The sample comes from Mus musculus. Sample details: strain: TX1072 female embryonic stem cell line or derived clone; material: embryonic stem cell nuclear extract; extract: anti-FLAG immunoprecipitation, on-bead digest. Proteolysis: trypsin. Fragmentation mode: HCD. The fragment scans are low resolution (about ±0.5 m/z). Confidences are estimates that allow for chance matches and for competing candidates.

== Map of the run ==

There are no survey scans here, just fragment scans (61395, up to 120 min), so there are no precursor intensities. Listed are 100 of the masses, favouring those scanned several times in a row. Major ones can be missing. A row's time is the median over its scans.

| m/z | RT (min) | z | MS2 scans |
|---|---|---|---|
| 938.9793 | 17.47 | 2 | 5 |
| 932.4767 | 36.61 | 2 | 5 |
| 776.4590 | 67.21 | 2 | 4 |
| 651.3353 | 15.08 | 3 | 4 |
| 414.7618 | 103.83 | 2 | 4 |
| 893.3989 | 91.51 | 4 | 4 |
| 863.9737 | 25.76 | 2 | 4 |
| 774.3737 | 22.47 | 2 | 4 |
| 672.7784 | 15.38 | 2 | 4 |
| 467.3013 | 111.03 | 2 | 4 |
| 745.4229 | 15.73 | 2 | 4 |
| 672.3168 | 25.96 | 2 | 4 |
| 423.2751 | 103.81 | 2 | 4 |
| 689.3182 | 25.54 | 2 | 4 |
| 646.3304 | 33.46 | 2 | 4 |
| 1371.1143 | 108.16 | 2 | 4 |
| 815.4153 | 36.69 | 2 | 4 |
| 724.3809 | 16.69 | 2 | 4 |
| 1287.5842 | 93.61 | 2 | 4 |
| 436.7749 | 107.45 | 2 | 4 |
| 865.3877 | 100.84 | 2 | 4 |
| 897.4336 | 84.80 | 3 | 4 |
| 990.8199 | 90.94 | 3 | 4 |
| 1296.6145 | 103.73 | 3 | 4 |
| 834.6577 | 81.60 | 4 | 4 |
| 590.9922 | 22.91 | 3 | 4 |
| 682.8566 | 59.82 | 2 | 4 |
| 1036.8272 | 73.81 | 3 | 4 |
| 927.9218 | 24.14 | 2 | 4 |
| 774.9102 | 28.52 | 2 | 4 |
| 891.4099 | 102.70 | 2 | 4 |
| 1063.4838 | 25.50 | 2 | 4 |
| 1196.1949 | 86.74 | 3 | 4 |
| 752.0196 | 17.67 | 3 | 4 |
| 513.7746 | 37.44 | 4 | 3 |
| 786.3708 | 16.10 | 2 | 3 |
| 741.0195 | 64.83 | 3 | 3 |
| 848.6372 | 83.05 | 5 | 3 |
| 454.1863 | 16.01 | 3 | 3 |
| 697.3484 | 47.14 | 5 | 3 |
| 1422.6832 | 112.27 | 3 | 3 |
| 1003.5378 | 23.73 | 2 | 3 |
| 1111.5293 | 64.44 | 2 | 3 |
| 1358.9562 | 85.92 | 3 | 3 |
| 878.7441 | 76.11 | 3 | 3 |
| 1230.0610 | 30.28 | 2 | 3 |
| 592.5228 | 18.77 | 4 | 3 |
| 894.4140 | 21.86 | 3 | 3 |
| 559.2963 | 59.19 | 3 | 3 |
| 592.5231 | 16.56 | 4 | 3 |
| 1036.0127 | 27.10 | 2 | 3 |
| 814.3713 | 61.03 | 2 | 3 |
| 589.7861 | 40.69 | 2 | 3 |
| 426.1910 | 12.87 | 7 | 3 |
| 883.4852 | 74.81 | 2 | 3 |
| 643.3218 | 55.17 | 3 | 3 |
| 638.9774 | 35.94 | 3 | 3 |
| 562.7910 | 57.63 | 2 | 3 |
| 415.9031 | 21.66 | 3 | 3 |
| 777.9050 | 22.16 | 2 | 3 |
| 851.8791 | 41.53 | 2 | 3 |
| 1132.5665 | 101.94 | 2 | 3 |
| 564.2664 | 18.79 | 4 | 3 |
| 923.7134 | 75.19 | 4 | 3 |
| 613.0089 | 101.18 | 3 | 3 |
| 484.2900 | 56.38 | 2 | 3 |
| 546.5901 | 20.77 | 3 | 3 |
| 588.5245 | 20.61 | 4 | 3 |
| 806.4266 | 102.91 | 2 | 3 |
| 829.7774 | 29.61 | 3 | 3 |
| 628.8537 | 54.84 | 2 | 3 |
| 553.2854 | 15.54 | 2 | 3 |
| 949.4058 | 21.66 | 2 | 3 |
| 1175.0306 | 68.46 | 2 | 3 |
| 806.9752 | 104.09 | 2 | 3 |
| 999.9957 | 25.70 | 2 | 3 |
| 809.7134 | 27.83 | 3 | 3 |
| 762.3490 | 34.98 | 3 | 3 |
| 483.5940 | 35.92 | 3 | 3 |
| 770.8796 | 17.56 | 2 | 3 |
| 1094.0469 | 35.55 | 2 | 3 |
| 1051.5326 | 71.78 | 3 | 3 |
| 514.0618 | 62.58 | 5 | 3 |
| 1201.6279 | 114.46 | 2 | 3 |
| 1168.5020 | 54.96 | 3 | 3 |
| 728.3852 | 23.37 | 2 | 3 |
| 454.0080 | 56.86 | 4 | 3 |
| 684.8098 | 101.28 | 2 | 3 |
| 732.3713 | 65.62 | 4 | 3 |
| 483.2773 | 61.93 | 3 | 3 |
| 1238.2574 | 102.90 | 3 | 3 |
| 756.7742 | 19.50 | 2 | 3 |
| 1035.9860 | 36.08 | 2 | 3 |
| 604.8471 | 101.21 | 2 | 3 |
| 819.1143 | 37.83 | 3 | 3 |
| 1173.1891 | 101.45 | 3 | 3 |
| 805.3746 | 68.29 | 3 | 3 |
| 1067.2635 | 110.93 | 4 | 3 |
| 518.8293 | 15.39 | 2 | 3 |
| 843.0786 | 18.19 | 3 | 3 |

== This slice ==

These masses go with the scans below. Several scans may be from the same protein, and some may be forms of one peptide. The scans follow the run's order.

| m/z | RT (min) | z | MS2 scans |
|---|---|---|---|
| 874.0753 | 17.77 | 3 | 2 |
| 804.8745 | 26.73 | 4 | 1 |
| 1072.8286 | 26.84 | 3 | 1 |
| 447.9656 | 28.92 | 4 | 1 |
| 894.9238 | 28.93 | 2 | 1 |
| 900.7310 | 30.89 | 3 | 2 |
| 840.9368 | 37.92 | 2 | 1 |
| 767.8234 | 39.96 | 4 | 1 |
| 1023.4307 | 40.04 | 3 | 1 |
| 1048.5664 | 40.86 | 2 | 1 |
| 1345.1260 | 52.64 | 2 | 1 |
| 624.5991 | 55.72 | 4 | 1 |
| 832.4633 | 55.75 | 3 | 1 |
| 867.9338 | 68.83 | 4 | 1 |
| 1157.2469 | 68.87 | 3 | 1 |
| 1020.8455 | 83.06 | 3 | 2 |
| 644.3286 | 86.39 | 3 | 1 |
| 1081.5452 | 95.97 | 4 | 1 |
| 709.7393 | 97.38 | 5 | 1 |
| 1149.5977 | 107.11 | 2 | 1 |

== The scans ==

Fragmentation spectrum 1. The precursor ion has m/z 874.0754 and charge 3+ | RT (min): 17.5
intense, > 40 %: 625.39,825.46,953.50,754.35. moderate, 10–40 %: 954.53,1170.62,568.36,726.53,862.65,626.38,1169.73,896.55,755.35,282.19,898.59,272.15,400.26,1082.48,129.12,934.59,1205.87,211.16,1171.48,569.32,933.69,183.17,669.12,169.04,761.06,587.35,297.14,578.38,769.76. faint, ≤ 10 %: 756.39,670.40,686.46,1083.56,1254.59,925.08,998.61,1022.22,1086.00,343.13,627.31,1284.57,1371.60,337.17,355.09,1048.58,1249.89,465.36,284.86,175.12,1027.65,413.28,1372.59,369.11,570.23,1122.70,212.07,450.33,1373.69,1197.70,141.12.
Fragment ions:
175.12	y1 +R
272.15	y2 +P
343.13	y3 +A
400.26	y4 +G
568.36	y6 +PA
284.86	y6++
625.39	y7 +G
754.35	y8 +E
825.46	y9 +A
413.28	y9++
896.55	y10 +A
953.50	y11 +G
1082.48	y12 +E
1284.57	y14 +DS
1371.60	y15 +S
686.46	y15++
1022.22	y21++
1086.00	y22++ +K
1205.87	y25++ +APA
211.16	b2 +LP
282.19	b3 +A
450.33	b5 +PA
578.38	b6 +K
669.12	b13++
726.53	b14++ +D
769.76	b15++ +S
898.59	b18++ +EGA
998.61	b20++ +AE
761.06	b15-H2O++
925.08	b19-H2O++
183.17	a2
569.32	y6 M+1
626.38	y7 M+1
755.35	y8 M+1
954.53	y11 M+1
1083.56	y12 M+1
1372.59	y15 M+1
Candidate: LPAPAKPEQDSDSDSEGAAEGPAGAPR, high, 99%

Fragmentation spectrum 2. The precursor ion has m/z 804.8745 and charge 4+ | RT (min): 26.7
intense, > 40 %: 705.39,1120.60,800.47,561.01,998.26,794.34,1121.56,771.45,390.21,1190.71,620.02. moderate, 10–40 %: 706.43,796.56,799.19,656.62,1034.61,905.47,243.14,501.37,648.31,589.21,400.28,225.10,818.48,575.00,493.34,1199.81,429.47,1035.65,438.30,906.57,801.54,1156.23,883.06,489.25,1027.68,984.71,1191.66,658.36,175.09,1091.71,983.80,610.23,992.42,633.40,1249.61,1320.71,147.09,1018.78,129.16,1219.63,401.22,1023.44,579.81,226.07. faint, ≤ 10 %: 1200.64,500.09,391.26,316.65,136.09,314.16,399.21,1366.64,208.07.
Fragment ions:
175.09	y1 +R
400.28	y3 +PQ
501.37	y4 +T
648.31	y5 +F
705.39	y6 +G
818.48	y7 +L
905.47	y8 +S
1249.61	y11 +SQE
1320.71	y12 +A
998.26	y26+++
225.10	b2 +SH
438.30	b4 +GR
316.65	b6++ +PP
429.47	b8++ +PQ
493.34	b9++ +Q
575.00	b10++ +Y
883.06	b15++
589.21	b15+++
1027.68	b18++ +MAS
1091.71	b19++ +Q
1156.23	b20++ +E
771.45	b20+++
1199.81	b21++ +S
208.07	b2-NH3
1190.71	b21-H2O++
1120.60	a10
656.62	b17+++ or b11++
1034.61	y9 or y18++
136.09	imm(Y)
706.43	y6 M+1
906.57	y8 M+1
Candidate: SHGRPPPQQYYNSDHMASQESLGFTPQR selected as M+1, high, 99%

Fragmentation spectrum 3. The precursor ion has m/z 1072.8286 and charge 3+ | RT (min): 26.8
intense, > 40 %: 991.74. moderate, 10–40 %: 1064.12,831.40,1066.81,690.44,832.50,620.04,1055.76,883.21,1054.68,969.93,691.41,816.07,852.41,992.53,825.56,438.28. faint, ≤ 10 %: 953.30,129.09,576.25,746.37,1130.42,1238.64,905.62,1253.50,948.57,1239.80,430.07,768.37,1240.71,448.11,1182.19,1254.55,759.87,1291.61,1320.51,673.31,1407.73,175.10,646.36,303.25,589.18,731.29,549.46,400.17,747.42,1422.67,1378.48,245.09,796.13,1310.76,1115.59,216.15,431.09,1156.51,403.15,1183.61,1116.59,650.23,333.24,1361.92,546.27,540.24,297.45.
Fragment ions:
175.10	y1 +R
303.25	y2 +Q
400.17	y3 +P
905.62	y8
1320.51	y12
852.41	y15++ +DHM
953.30	y17++ +NS
438.28	b4
883.21	b15++
948.57	b16++ +M
1130.42	b10-H2O
1407.73	b12-H2O
1066.81	p-H2O+++
Candidate: SHGRPPPQQYYNSDHMASQESLGFTPQR selected as M+1, low, 50%; SHGRPPPQQYYN[Deamidated]SDHMASQESLGFTPQR, very low, 15%

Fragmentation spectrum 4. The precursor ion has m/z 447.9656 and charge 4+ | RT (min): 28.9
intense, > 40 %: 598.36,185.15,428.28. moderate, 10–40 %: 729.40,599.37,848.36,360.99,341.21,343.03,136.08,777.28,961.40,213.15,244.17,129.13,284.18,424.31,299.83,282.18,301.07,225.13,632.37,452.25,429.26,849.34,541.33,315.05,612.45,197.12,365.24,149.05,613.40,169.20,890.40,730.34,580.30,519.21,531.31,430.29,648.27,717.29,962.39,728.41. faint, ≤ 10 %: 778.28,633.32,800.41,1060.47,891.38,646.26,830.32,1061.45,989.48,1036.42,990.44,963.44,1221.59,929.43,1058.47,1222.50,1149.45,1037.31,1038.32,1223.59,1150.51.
Fragment ions:
284.18	y2 +HK
341.21	y3 +G
428.28	y4 +S
541.33	y5 +L
598.36	y6 +G
299.83	y6++
729.40	y7 +M
365.24	y7++
800.41	y8 +A
929.43	y9 +E
1058.47	y10 +E
1221.59	y11 +Y
213.15	b2 +VL
989.48	b8
1060.47	b9 +A
129.13	y1-H2O
580.30	y6-H2O
185.15	a2
136.08	imm(Y)
429.26	y4 M+1
599.37	y6 M+1
730.34	y7 M+1
990.44	b8 M+1
1061.45	b9 M+1
1222.50	y11 M+1
Candidate: VLMSHYEEAMGLSGHK, high, 99%

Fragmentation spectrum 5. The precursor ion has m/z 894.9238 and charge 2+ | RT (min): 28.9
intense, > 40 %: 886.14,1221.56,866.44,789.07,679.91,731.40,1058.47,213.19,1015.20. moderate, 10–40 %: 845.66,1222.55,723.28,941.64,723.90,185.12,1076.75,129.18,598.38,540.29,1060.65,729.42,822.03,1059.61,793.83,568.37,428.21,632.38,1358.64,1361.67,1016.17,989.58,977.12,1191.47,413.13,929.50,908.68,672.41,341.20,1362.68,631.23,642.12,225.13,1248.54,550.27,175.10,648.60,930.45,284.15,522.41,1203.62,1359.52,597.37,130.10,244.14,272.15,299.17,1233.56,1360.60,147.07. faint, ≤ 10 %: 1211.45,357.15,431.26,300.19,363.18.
The same neutral mass as scan 4, at another charge and at about the same time. Recurring here: that scan's y2, y3, y4, y6, y7, y9, y10 and y11.
Fragment ions:
147.07	y1 +K
284.15	y2 +H
341.20	y3 +G
428.21	y4 +S
598.38	y6 +GL
729.42	y7 +M
929.50	y9 +EA
1058.47	y10 +E
1221.56	y11 +Y
1358.64	y12 +H
679.91	y12++
723.28	y13++ +S
789.07	y14++ +M
845.66	y15++ +L
213.19	b2 +VL
431.26	b4 +MS
568.37	b5 +H
731.40	b6 +Y
989.58	b8 +EE
1060.65	b9 +A
1191.47	b10 +M
1248.54	b11 +G
1361.67	b12 +L
822.03	b15++ +SGH
129.18	y1-H2O
1203.62	y11-H2O
550.27	b5-H2O
185.12	a2
540.29	a5
886.14	p-H2O++
1059.61	y10 M+1
1222.55	y11 M+1
1359.52	y12 M+1
1362.68	b12 M+1
Candidate: VLMSHYEEAMGLSGHK, high, 99%

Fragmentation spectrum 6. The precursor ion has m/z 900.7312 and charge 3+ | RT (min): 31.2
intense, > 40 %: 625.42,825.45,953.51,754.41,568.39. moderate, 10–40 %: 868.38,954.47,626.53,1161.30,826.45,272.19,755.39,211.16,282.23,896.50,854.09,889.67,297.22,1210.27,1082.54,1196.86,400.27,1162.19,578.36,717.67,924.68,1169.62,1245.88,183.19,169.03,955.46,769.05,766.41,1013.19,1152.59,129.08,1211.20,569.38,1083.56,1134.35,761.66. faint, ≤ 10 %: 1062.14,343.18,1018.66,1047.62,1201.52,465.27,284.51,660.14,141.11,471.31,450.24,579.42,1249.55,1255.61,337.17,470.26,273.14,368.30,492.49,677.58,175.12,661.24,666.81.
Fragment ions: nothing assigned
Candidate: unidentified

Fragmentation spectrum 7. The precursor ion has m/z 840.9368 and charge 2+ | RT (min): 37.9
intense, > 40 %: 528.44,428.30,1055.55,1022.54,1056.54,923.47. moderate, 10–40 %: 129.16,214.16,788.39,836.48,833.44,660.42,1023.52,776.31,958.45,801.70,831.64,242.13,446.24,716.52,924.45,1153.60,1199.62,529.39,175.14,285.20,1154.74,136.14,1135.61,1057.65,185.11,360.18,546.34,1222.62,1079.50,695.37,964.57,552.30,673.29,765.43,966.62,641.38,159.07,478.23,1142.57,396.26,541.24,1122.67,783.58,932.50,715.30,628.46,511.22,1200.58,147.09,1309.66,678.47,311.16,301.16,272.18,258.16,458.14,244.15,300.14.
Fragment ions:
147.09	y1 +K
478.23	y4 +TET
678.47	y6 +SI
765.43	y7 +S
836.48	y8 +A
923.47	y9 +S
1022.54	y10 +V
1135.61	y11 +I
1222.62	y12 +S
1309.66	y13 +S
214.16	b2 +VN
285.20	b3 +A
546.34	b6 +SSS
129.16	y1-H2O
360.18	y3-NH3
660.42	y6-H2O
528.44	b6-H2O
641.38	b7-H2O
924.45	y9 M+1
1023.52	y10 M+1
Candidate: VNASSSIVSASSITETK, high, 98%

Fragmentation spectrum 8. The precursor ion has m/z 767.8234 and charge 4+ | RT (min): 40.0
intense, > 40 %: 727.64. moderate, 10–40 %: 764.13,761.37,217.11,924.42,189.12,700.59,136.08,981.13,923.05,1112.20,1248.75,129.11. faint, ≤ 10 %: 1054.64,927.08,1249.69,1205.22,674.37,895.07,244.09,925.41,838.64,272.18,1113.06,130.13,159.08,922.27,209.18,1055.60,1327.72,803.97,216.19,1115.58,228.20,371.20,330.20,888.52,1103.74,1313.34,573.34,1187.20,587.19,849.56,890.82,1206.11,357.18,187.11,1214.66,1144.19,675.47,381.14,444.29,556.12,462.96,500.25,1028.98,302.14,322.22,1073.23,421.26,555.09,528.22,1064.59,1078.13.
Fragment ions:
371.20	y3 +HSK
500.25	y4 +E
587.19	y5 +S
674.37	y6 +S
761.37	y7 +S
924.42	y8 +Y
838.64	y14++
981.13	y17++ +GEV
1054.64	y18++ +F
1112.20	y19++ +D
1205.22	y21++ +GE
1248.75	y22++ +S
1313.34	y23++ +E
217.11	b2 +SE
330.20	b3 +L
444.29	b4 +N
573.34	b5 +E
1073.23	b19++
129.11	y1-H2O
216.19	y2-H2O
189.12	a2
302.14	a3
136.08	imm(Y)
159.08	imm(W)
675.47	y6 M+1
925.41	y8 M+1
Candidate: SELNESGEDFGEVHENWNAYSSSEHSK, high, 99%

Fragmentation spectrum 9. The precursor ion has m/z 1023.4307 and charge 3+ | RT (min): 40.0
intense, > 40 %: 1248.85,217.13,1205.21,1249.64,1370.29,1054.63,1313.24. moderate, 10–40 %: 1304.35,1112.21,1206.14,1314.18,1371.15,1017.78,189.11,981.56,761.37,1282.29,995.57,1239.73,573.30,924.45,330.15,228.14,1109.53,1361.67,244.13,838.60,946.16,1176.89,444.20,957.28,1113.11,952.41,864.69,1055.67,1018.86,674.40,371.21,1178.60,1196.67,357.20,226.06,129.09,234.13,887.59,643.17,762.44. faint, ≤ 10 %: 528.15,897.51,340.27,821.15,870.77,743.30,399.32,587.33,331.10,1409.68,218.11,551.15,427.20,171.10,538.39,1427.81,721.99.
Same neutral mass as scan 8, in a different charge state and at about the same time. The peaks in common include that scan's y7, y8, y14++, y18++, y19++, y21++, y22++ and y23++.
Fragment ions:
234.13	y2 +SK
371.21	y3 +H
587.33	y5 +SE
674.40	y6 +S
761.37	y7 +S
924.45	y8 +Y
995.57	y9 +A
1109.53	y10 +N
1409.68	y12 +NW
838.60	y14++ +HE
952.41	y16++ +EV
1054.63	y18++ +FG
1112.21	y19++ +D
1176.89	y20++ +E
1205.21	y21++ +G
1248.85	y22++ +S
1313.24	y23++ +E
1370.29	y24++ +N
217.13	b2 +SE
330.15	b3 +L
444.20	b4 +N
573.30	b5 +E
887.59	b16++
129.09	y1-H2O
743.30	y7-H2O
1239.73	y22-H2O++
427.20	b4-NH3
189.11	a2
1017.78	p-H2O+++
762.44	y7 M+1
Candidate: SELNESGEDFGEVHENWNAYSSSEHSK, high, 99%

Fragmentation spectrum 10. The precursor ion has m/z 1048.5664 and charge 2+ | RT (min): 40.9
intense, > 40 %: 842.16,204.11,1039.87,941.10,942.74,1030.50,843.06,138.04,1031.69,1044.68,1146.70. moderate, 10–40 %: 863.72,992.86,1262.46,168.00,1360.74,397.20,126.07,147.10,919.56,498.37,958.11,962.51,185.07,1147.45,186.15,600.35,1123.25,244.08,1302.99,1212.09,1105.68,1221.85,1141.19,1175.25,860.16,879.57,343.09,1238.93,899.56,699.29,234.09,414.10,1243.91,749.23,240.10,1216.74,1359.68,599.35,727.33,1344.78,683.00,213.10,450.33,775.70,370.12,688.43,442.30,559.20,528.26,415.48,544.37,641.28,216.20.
Fragment ions:
147.10	y1 +K
234.09	y2 +S
397.20	y3 +Y
498.37	y4 +T
599.35	y5 +T
863.72	y16++
942.74	y18++ +SA
213.10	b2 +LV
442.30	b5 +SAA
600.35	b7 +AS
216.20	y2-H2O
879.57	b10-H2O
185.07	a2
343.09	a4
1039.87	p-H2O++
Candidate: LVSAAASPSLIRETTTTYSK, high, 99%

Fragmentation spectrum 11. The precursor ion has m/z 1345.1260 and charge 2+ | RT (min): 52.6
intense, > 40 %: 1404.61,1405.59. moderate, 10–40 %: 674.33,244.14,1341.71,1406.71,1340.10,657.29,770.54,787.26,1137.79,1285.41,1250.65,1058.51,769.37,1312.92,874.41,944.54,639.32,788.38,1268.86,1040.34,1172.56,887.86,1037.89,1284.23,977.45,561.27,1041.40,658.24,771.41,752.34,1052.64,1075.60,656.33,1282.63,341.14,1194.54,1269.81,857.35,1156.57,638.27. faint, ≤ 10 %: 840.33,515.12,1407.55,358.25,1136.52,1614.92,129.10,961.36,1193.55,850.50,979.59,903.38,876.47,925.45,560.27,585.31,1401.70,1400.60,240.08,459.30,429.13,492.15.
Fragment ions:
244.14	y2 +PK
358.25	y3 +N
459.30	y4 +T
560.27	y5 +T
977.45	y9
1193.55	y11 +TD
1404.61	y13 +PN
561.27	b5
674.33	b6 +L
787.26	b7 +L
874.41	b8 +S
961.36	b9 +S
1075.60	b10 +N
1172.56	b11 +P
129.10	y1-H2O
341.14	y3-NH3
429.13	b4-H2O
656.33	b6-H2O
657.29	b6-NH3
769.37	b7-H2O
857.35	b8-NH3
944.54	b9-NH3
1058.51	b10-NH3
1405.59	y13 M+1
Candidate: TSEENLLSSNPIPNTDQDSSTTNPK, high, 99%

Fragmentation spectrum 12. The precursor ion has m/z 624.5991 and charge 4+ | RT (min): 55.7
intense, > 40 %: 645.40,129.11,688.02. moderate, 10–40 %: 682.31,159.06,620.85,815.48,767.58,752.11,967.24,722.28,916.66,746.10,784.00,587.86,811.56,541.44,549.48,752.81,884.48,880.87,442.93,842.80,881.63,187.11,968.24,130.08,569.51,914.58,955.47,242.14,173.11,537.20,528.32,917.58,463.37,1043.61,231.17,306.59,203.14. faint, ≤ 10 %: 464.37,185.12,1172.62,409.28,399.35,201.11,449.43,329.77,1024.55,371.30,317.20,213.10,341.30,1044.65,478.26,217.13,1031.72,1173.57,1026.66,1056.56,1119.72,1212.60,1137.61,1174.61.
Fragment ions:
317.20	y3 +GLK
159.06	y3++
815.48	y8
914.58	y9 +V
1043.61	y10 +E
1172.62	y11 +E
242.14	b2 +LK
371.30	b3 +E
682.31	b6 +SSH
463.37	b9++ +SGV
1024.55	b10 +V
1137.61	b11 +L
569.51	b11++
409.28	b12+++ +S
784.00	b23+++
129.11	y1-H2O
541.44	y5-NH3
967.24	y19-H2O++
1119.72	b11-H2O
528.32	b5-NH3 or b15+++
1044.65	y10 M+1
1173.57	y11 M+1
Candidate: LKESSHSGVVLSVEEVEAGLKGLK, high, 99%

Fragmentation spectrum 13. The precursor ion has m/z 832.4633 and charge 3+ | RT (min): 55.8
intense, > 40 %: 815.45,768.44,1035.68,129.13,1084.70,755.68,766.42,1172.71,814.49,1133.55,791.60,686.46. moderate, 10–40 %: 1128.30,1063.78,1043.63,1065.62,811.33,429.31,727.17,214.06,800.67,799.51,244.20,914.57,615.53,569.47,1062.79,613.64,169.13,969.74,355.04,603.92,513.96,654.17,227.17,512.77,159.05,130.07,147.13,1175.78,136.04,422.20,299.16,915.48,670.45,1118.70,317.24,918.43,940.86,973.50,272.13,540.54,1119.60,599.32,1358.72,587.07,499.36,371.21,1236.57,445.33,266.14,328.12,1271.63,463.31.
The same neutral mass as scan 12, at another charge and at about the same time. The peaks in common include scan 12's b9++, b11++, y3, y3++, y8, y9, y10 and y11.
Fragment ions:
147.13	y1 +K
317.24	y3 +GL
159.05	y3++
445.33	y4 +K
615.53	y6 +GL
686.46	y7 +A
815.45	y8 +E
914.57	y9 +V
1043.63	y10 +E
1172.71	y11 +E
587.07	y11++
1271.63	y12 +V
1358.72	y13 +S
371.21	b3 +LKE
463.31	b9++
512.77	b10++ +V
569.47	b11++ +L
791.60	b15++
940.86	b18++ +VEA
969.74	b19++ +G
129.13	y1-H2O
603.92	b12-H2O++ or b17+++
727.17	b14++ or b21+++
1118.70	b22++ or y22-H2O++
915.48	y9 M+1
Candidate: LKESSHSGVVLSVEEVEAGLKGLK, high, 99%

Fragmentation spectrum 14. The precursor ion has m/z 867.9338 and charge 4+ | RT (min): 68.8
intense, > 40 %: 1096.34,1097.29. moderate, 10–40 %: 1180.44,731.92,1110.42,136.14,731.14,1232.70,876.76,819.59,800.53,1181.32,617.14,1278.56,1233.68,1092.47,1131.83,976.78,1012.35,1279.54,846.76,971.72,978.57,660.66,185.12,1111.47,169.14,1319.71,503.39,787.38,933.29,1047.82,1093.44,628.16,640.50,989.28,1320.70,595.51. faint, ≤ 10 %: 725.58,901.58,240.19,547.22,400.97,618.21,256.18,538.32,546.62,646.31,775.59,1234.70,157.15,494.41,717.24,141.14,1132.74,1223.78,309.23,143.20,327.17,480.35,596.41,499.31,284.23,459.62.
Fragment ions:
800.53	y7
400.97	y7++
901.58	y8 +T
1232.70	y11 +PSF
1319.71	y12 +S
660.66	y12++
876.76	y16++
933.29	y17++ +I
976.78	y18++ +S
1012.35	y19++ +A
1047.82	y20++ +A
1096.34	y21++ +P
731.14	y21+++
1131.83	y22++ +A
1180.44	y23++ +P
787.38	y23+++
1223.78	y24++ +S
185.12	b2 +SP
256.18	b3 +A
1110.42	b12
1278.56	b14 +PA
1092.47	b12-H2O
157.15	a2
717.24	b8-H2O or y13++
1111.47	b12 M+1
1233.68	y11 M+1
1279.54	b14 M+1
1320.70	y12 M+1
Candidate: SPAPMHGGNSSSPAPAASITSMLSPSFTPTSVIRK, fairly high, 90%

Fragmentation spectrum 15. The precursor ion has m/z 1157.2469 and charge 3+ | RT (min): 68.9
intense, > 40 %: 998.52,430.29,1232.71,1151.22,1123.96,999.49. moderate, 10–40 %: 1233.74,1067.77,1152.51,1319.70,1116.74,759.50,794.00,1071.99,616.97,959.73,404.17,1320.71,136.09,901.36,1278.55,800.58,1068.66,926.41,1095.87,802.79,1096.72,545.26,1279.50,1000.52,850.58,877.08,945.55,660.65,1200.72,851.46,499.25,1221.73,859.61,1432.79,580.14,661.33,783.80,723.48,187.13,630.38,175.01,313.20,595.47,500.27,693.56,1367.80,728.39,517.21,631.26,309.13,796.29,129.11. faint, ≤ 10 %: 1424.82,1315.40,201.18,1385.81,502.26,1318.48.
Fragment ions:
800.58	y7
1232.71	y11
1319.70	y12 +S
660.65	y12++
1432.79	y13 +L
1367.80	y27++
1424.82	y29++ +GG
1071.99	y32+++ +PMH
1278.55	b14
759.50	b17++ +PAA
802.79	b18++ +S
859.61	b19++ +I
129.11	y1-H2O
794.00	b18-H2O++
850.58	b19-H2O++
1095.87	y33+++ or y21++
1151.22	p-H2O+++
1233.74	y11 M+1
1279.50	b14 M+1
1320.71	y12 M+1
Candidate: SPAPMHGGNSSSPAPAASITSMLSPSFTPTSVIRK selected as M+1, fairly high, 90%

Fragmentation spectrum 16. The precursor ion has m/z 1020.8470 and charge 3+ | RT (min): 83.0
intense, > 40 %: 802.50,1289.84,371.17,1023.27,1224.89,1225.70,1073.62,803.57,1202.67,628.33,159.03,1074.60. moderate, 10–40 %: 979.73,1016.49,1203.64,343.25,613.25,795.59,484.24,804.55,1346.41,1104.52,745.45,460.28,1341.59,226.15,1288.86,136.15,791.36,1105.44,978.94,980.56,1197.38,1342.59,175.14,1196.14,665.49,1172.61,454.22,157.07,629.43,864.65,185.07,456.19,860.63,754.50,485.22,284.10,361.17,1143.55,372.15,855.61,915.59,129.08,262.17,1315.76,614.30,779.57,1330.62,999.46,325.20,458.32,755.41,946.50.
Fragment ions:
343.25	y3 +PVK
802.50	y7
915.59	y8 +I
458.32	y8++
1016.49	y9 +T
1073.62	y10 +G
1202.67	y11 +E
1315.76	y12 +I
978.94	y18++
1196.14	y22++
1224.89	y23++ +G
185.07	b2 +SP
371.17	b3 +W
484.24	b4 +L
613.25	b5 +E
1104.52	b10
779.57	b14++
1023.27	b19++
129.08	y1-H2O
325.20	y3-H2O
454.22	y4-NH3
1143.55	y21-H2O++
999.46	b9-H2O
157.07	a2
159.03	imm(W)
372.15	b3 M+1
614.30	b5 M+1
803.57	y7 M+1
1074.60	y10 M+1
1105.44	b10 M+1
1203.64	y11 M+1
Candidate: SPWLEGSEMSPQVETSIEGTIPFSKPVK, fairly high, 90%

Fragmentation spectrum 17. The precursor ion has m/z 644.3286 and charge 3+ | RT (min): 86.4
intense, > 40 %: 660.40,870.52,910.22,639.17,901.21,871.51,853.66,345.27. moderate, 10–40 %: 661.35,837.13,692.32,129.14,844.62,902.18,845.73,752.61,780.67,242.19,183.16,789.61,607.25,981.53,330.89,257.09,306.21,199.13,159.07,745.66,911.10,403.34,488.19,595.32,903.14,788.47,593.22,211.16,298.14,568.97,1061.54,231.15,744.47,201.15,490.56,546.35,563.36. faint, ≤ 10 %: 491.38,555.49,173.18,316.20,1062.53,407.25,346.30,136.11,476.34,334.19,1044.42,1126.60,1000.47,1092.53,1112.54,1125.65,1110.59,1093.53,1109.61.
Fragment ions:
345.27	y3 +PTK
173.18	y3++
476.34	y4 +M
563.36	y5 +S
660.40	y6 +P
330.89	y6++
870.52	y8 +PL
1126.60	y10 +QQ
334.19	b2 +WF
593.22	b5 +GSD
692.32	b6 +V
1061.54	b9 +LQQ
129.14	y1-H2O
231.15	y2-NH3
546.35	y5-NH3
1109.61	y10-NH3
316.20	b2-H2O
1044.42	b9-NH3
306.21	a2
159.07	imm(W)
661.35	y6 M+1
871.51	y8 M+1
1062.53	b9 M+1
Candidate: WFGSDVLQQPLPSMPTK, high, 99%

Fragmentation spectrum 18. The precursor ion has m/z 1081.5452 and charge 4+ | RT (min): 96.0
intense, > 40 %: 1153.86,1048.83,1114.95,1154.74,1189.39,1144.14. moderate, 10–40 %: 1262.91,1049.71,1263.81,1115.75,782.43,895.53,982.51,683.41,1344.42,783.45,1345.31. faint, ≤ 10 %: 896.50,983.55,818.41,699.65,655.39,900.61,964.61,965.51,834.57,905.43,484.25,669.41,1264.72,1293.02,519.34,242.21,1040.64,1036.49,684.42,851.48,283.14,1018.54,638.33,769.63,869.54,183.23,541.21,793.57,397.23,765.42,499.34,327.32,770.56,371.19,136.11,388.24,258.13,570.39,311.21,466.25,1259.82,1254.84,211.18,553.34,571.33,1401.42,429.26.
Fragment ions:
388.24	y3 +LQK
519.34	y4 +M
834.57	y14++
1153.86	y20++
1189.39	y21++ +A
1262.91	y22++ +F
1344.42	y23++ +Y
1401.42	y24++ +N
242.21	b3 +LAG
484.25	b5 +LE
683.41	b7 +QA
782.43	b8 +V
895.53	b9 +L
982.51	b10 +S
258.13	y2-NH3
371.19	y3-NH3
466.25	b5-H2O
765.42	b8-NH3
964.61	b10-H2O
655.39	a7
1048.83	y18++ or b21-H2O++
1114.95	b22++ or y30+++
136.11	imm(Y)
684.42	b7 M+1
783.45	b8 M+1
896.50	b9 M+1
983.55	b10 M+1
Candidate: LAGLEQAVLSPGQNSGNYFAPIPSEDHAENKVDILEMLQK, fairly high, 90%

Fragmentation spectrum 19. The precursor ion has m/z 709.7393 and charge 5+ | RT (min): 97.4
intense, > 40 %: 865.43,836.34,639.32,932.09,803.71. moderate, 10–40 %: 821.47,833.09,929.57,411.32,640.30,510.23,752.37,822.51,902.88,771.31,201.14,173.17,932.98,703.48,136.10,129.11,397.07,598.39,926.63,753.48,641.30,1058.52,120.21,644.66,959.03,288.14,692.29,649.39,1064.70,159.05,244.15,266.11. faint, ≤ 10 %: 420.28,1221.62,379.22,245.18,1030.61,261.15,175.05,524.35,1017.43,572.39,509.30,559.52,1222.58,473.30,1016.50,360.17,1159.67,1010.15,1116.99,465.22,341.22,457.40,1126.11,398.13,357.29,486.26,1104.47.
Fragment ions: nothing assigned
Candidate: not identified

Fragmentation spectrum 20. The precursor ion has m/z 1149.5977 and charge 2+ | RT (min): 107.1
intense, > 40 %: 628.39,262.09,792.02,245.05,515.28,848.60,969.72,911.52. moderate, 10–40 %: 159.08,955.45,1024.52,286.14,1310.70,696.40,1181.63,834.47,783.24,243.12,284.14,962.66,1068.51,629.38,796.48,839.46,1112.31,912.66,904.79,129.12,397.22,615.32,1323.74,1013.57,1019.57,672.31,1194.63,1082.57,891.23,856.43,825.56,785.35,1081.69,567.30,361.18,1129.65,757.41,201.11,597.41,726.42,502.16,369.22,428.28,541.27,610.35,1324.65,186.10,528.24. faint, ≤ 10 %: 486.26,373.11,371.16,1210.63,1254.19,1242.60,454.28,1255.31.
Fragment ions:
262.09	y2 +WG
361.18	y3 +V
201.11	b2 +LS
515.28	b5 +GKE
628.39	b6 +L
796.48	b8 +PA
911.52	b9 +D
1024.52	b10 +L
1081.69	b11 +G
541.27	b11++
1194.63	b12 +L
1323.74	b13 +E
792.02	b16++ +SGD
848.60	b17++ +L
969.72	b19++ +IE
369.22	b4-NH3
610.35	b6-H2O
159.08	imm(W)
629.38	b6 M+1
912.66	b9 M+1
1324.65	b13 M+1
Candidate: LSGKELPADLGLESGDLIEVWG, high, 99%

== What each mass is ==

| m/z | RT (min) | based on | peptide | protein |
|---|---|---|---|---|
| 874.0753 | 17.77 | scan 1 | LPAPAKPEQDSDSDSEGAAEGPAGAPR | Nfatc2ip |
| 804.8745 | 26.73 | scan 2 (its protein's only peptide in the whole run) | SHGRPPPQQYYNSDHMASQESLGFTPQR selected as M+1 | Naf1 (rests on one peptide) |
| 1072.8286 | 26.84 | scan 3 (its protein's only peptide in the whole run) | SHGRPPPQQYYNSDHMASQESLGFTPQR selected as M+1 (uncertain) | Naf1, if the peptide is right (rests on one peptide) |
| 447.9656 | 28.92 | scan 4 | VLMSHYEEAMGLSGHK | Nfatc2ip |
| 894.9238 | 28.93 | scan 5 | VLMSHYEEAMGLSGHK | Nfatc2ip |
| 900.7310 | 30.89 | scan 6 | unlabelled | - |
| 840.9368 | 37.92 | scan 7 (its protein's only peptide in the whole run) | VNASSSIVSASSITETK | Rbm44 (rests on one peptide) |
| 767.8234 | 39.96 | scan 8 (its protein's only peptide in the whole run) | SELNESGEDFGEVHENWNAYSSSEHSK | Naf1 (rests on one peptide) |
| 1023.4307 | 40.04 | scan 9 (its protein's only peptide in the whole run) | SELNESGEDFGEVHENWNAYSSSEHSK | Naf1 (rests on one peptide) |
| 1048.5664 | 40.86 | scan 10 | LVSAAASPSLIRETTTTYSK | Tmpo |
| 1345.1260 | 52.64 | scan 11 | TSEENLLSSNPIPNTDQDSSTTNPK | Eif4enif1 |
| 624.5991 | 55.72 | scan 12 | LKESSHSGVVLSVEEVEAGLKGLK | Eif4enif1 |
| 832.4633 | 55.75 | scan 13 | LKESSHSGVVLSVEEVEAGLKGLK | Eif4enif1 |
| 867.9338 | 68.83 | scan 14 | SPAPMHGGNSSSPAPAASITSMLSPSFTPTSVIRK | Eif4enif1 |
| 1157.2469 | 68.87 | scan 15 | SPAPMHGGNSSSPAPAASITSMLSPSFTPTSVIRK selected as M+1 | Eif4enif1 |
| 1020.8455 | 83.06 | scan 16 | SPWLEGSEMSPQVETSIEGTIPFSKPVK | Ints4 |
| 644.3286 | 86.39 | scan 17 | WFGSDVLQQPLPSMPTK | Eif4enif1 |
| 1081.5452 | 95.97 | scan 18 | LAGLEQAVLSPGQNSGNYFAPIPSEDHAENKVDILEMLQK | Eif4enif1 |
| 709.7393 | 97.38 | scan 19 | unlabelled | - |
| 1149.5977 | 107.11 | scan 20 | LSGKELPADLGLESGDLIEVWG | Nfatc2ip |

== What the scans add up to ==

- Scans 1, 4, 5 and 20: 3 peptides of NFATC2-interacting protein (Nfatc2ip, O09130). These scans cover residues 69-95, 366-381 and 391-412 of its 412 residues.
- Scans 2, 8 and 9: 2 peptides of H/ACA ribonucleoprotein complex non-core subunit NAF1 (Naf1, Q3UMQ8). These scans cover residues 332-358 and 378-405 of its 489 residues. Scan 3 may belong here too.
- Scans 11, 12, 13, 14, 15, 17 and 18: 5 peptides of Eukaryotic translation initiation factor 4E transporter (Eif4enif1, Q9EST3). These scans cover residues 364-403, 422-445, 669-703, 732-756 and 956-972 of its 983 residues.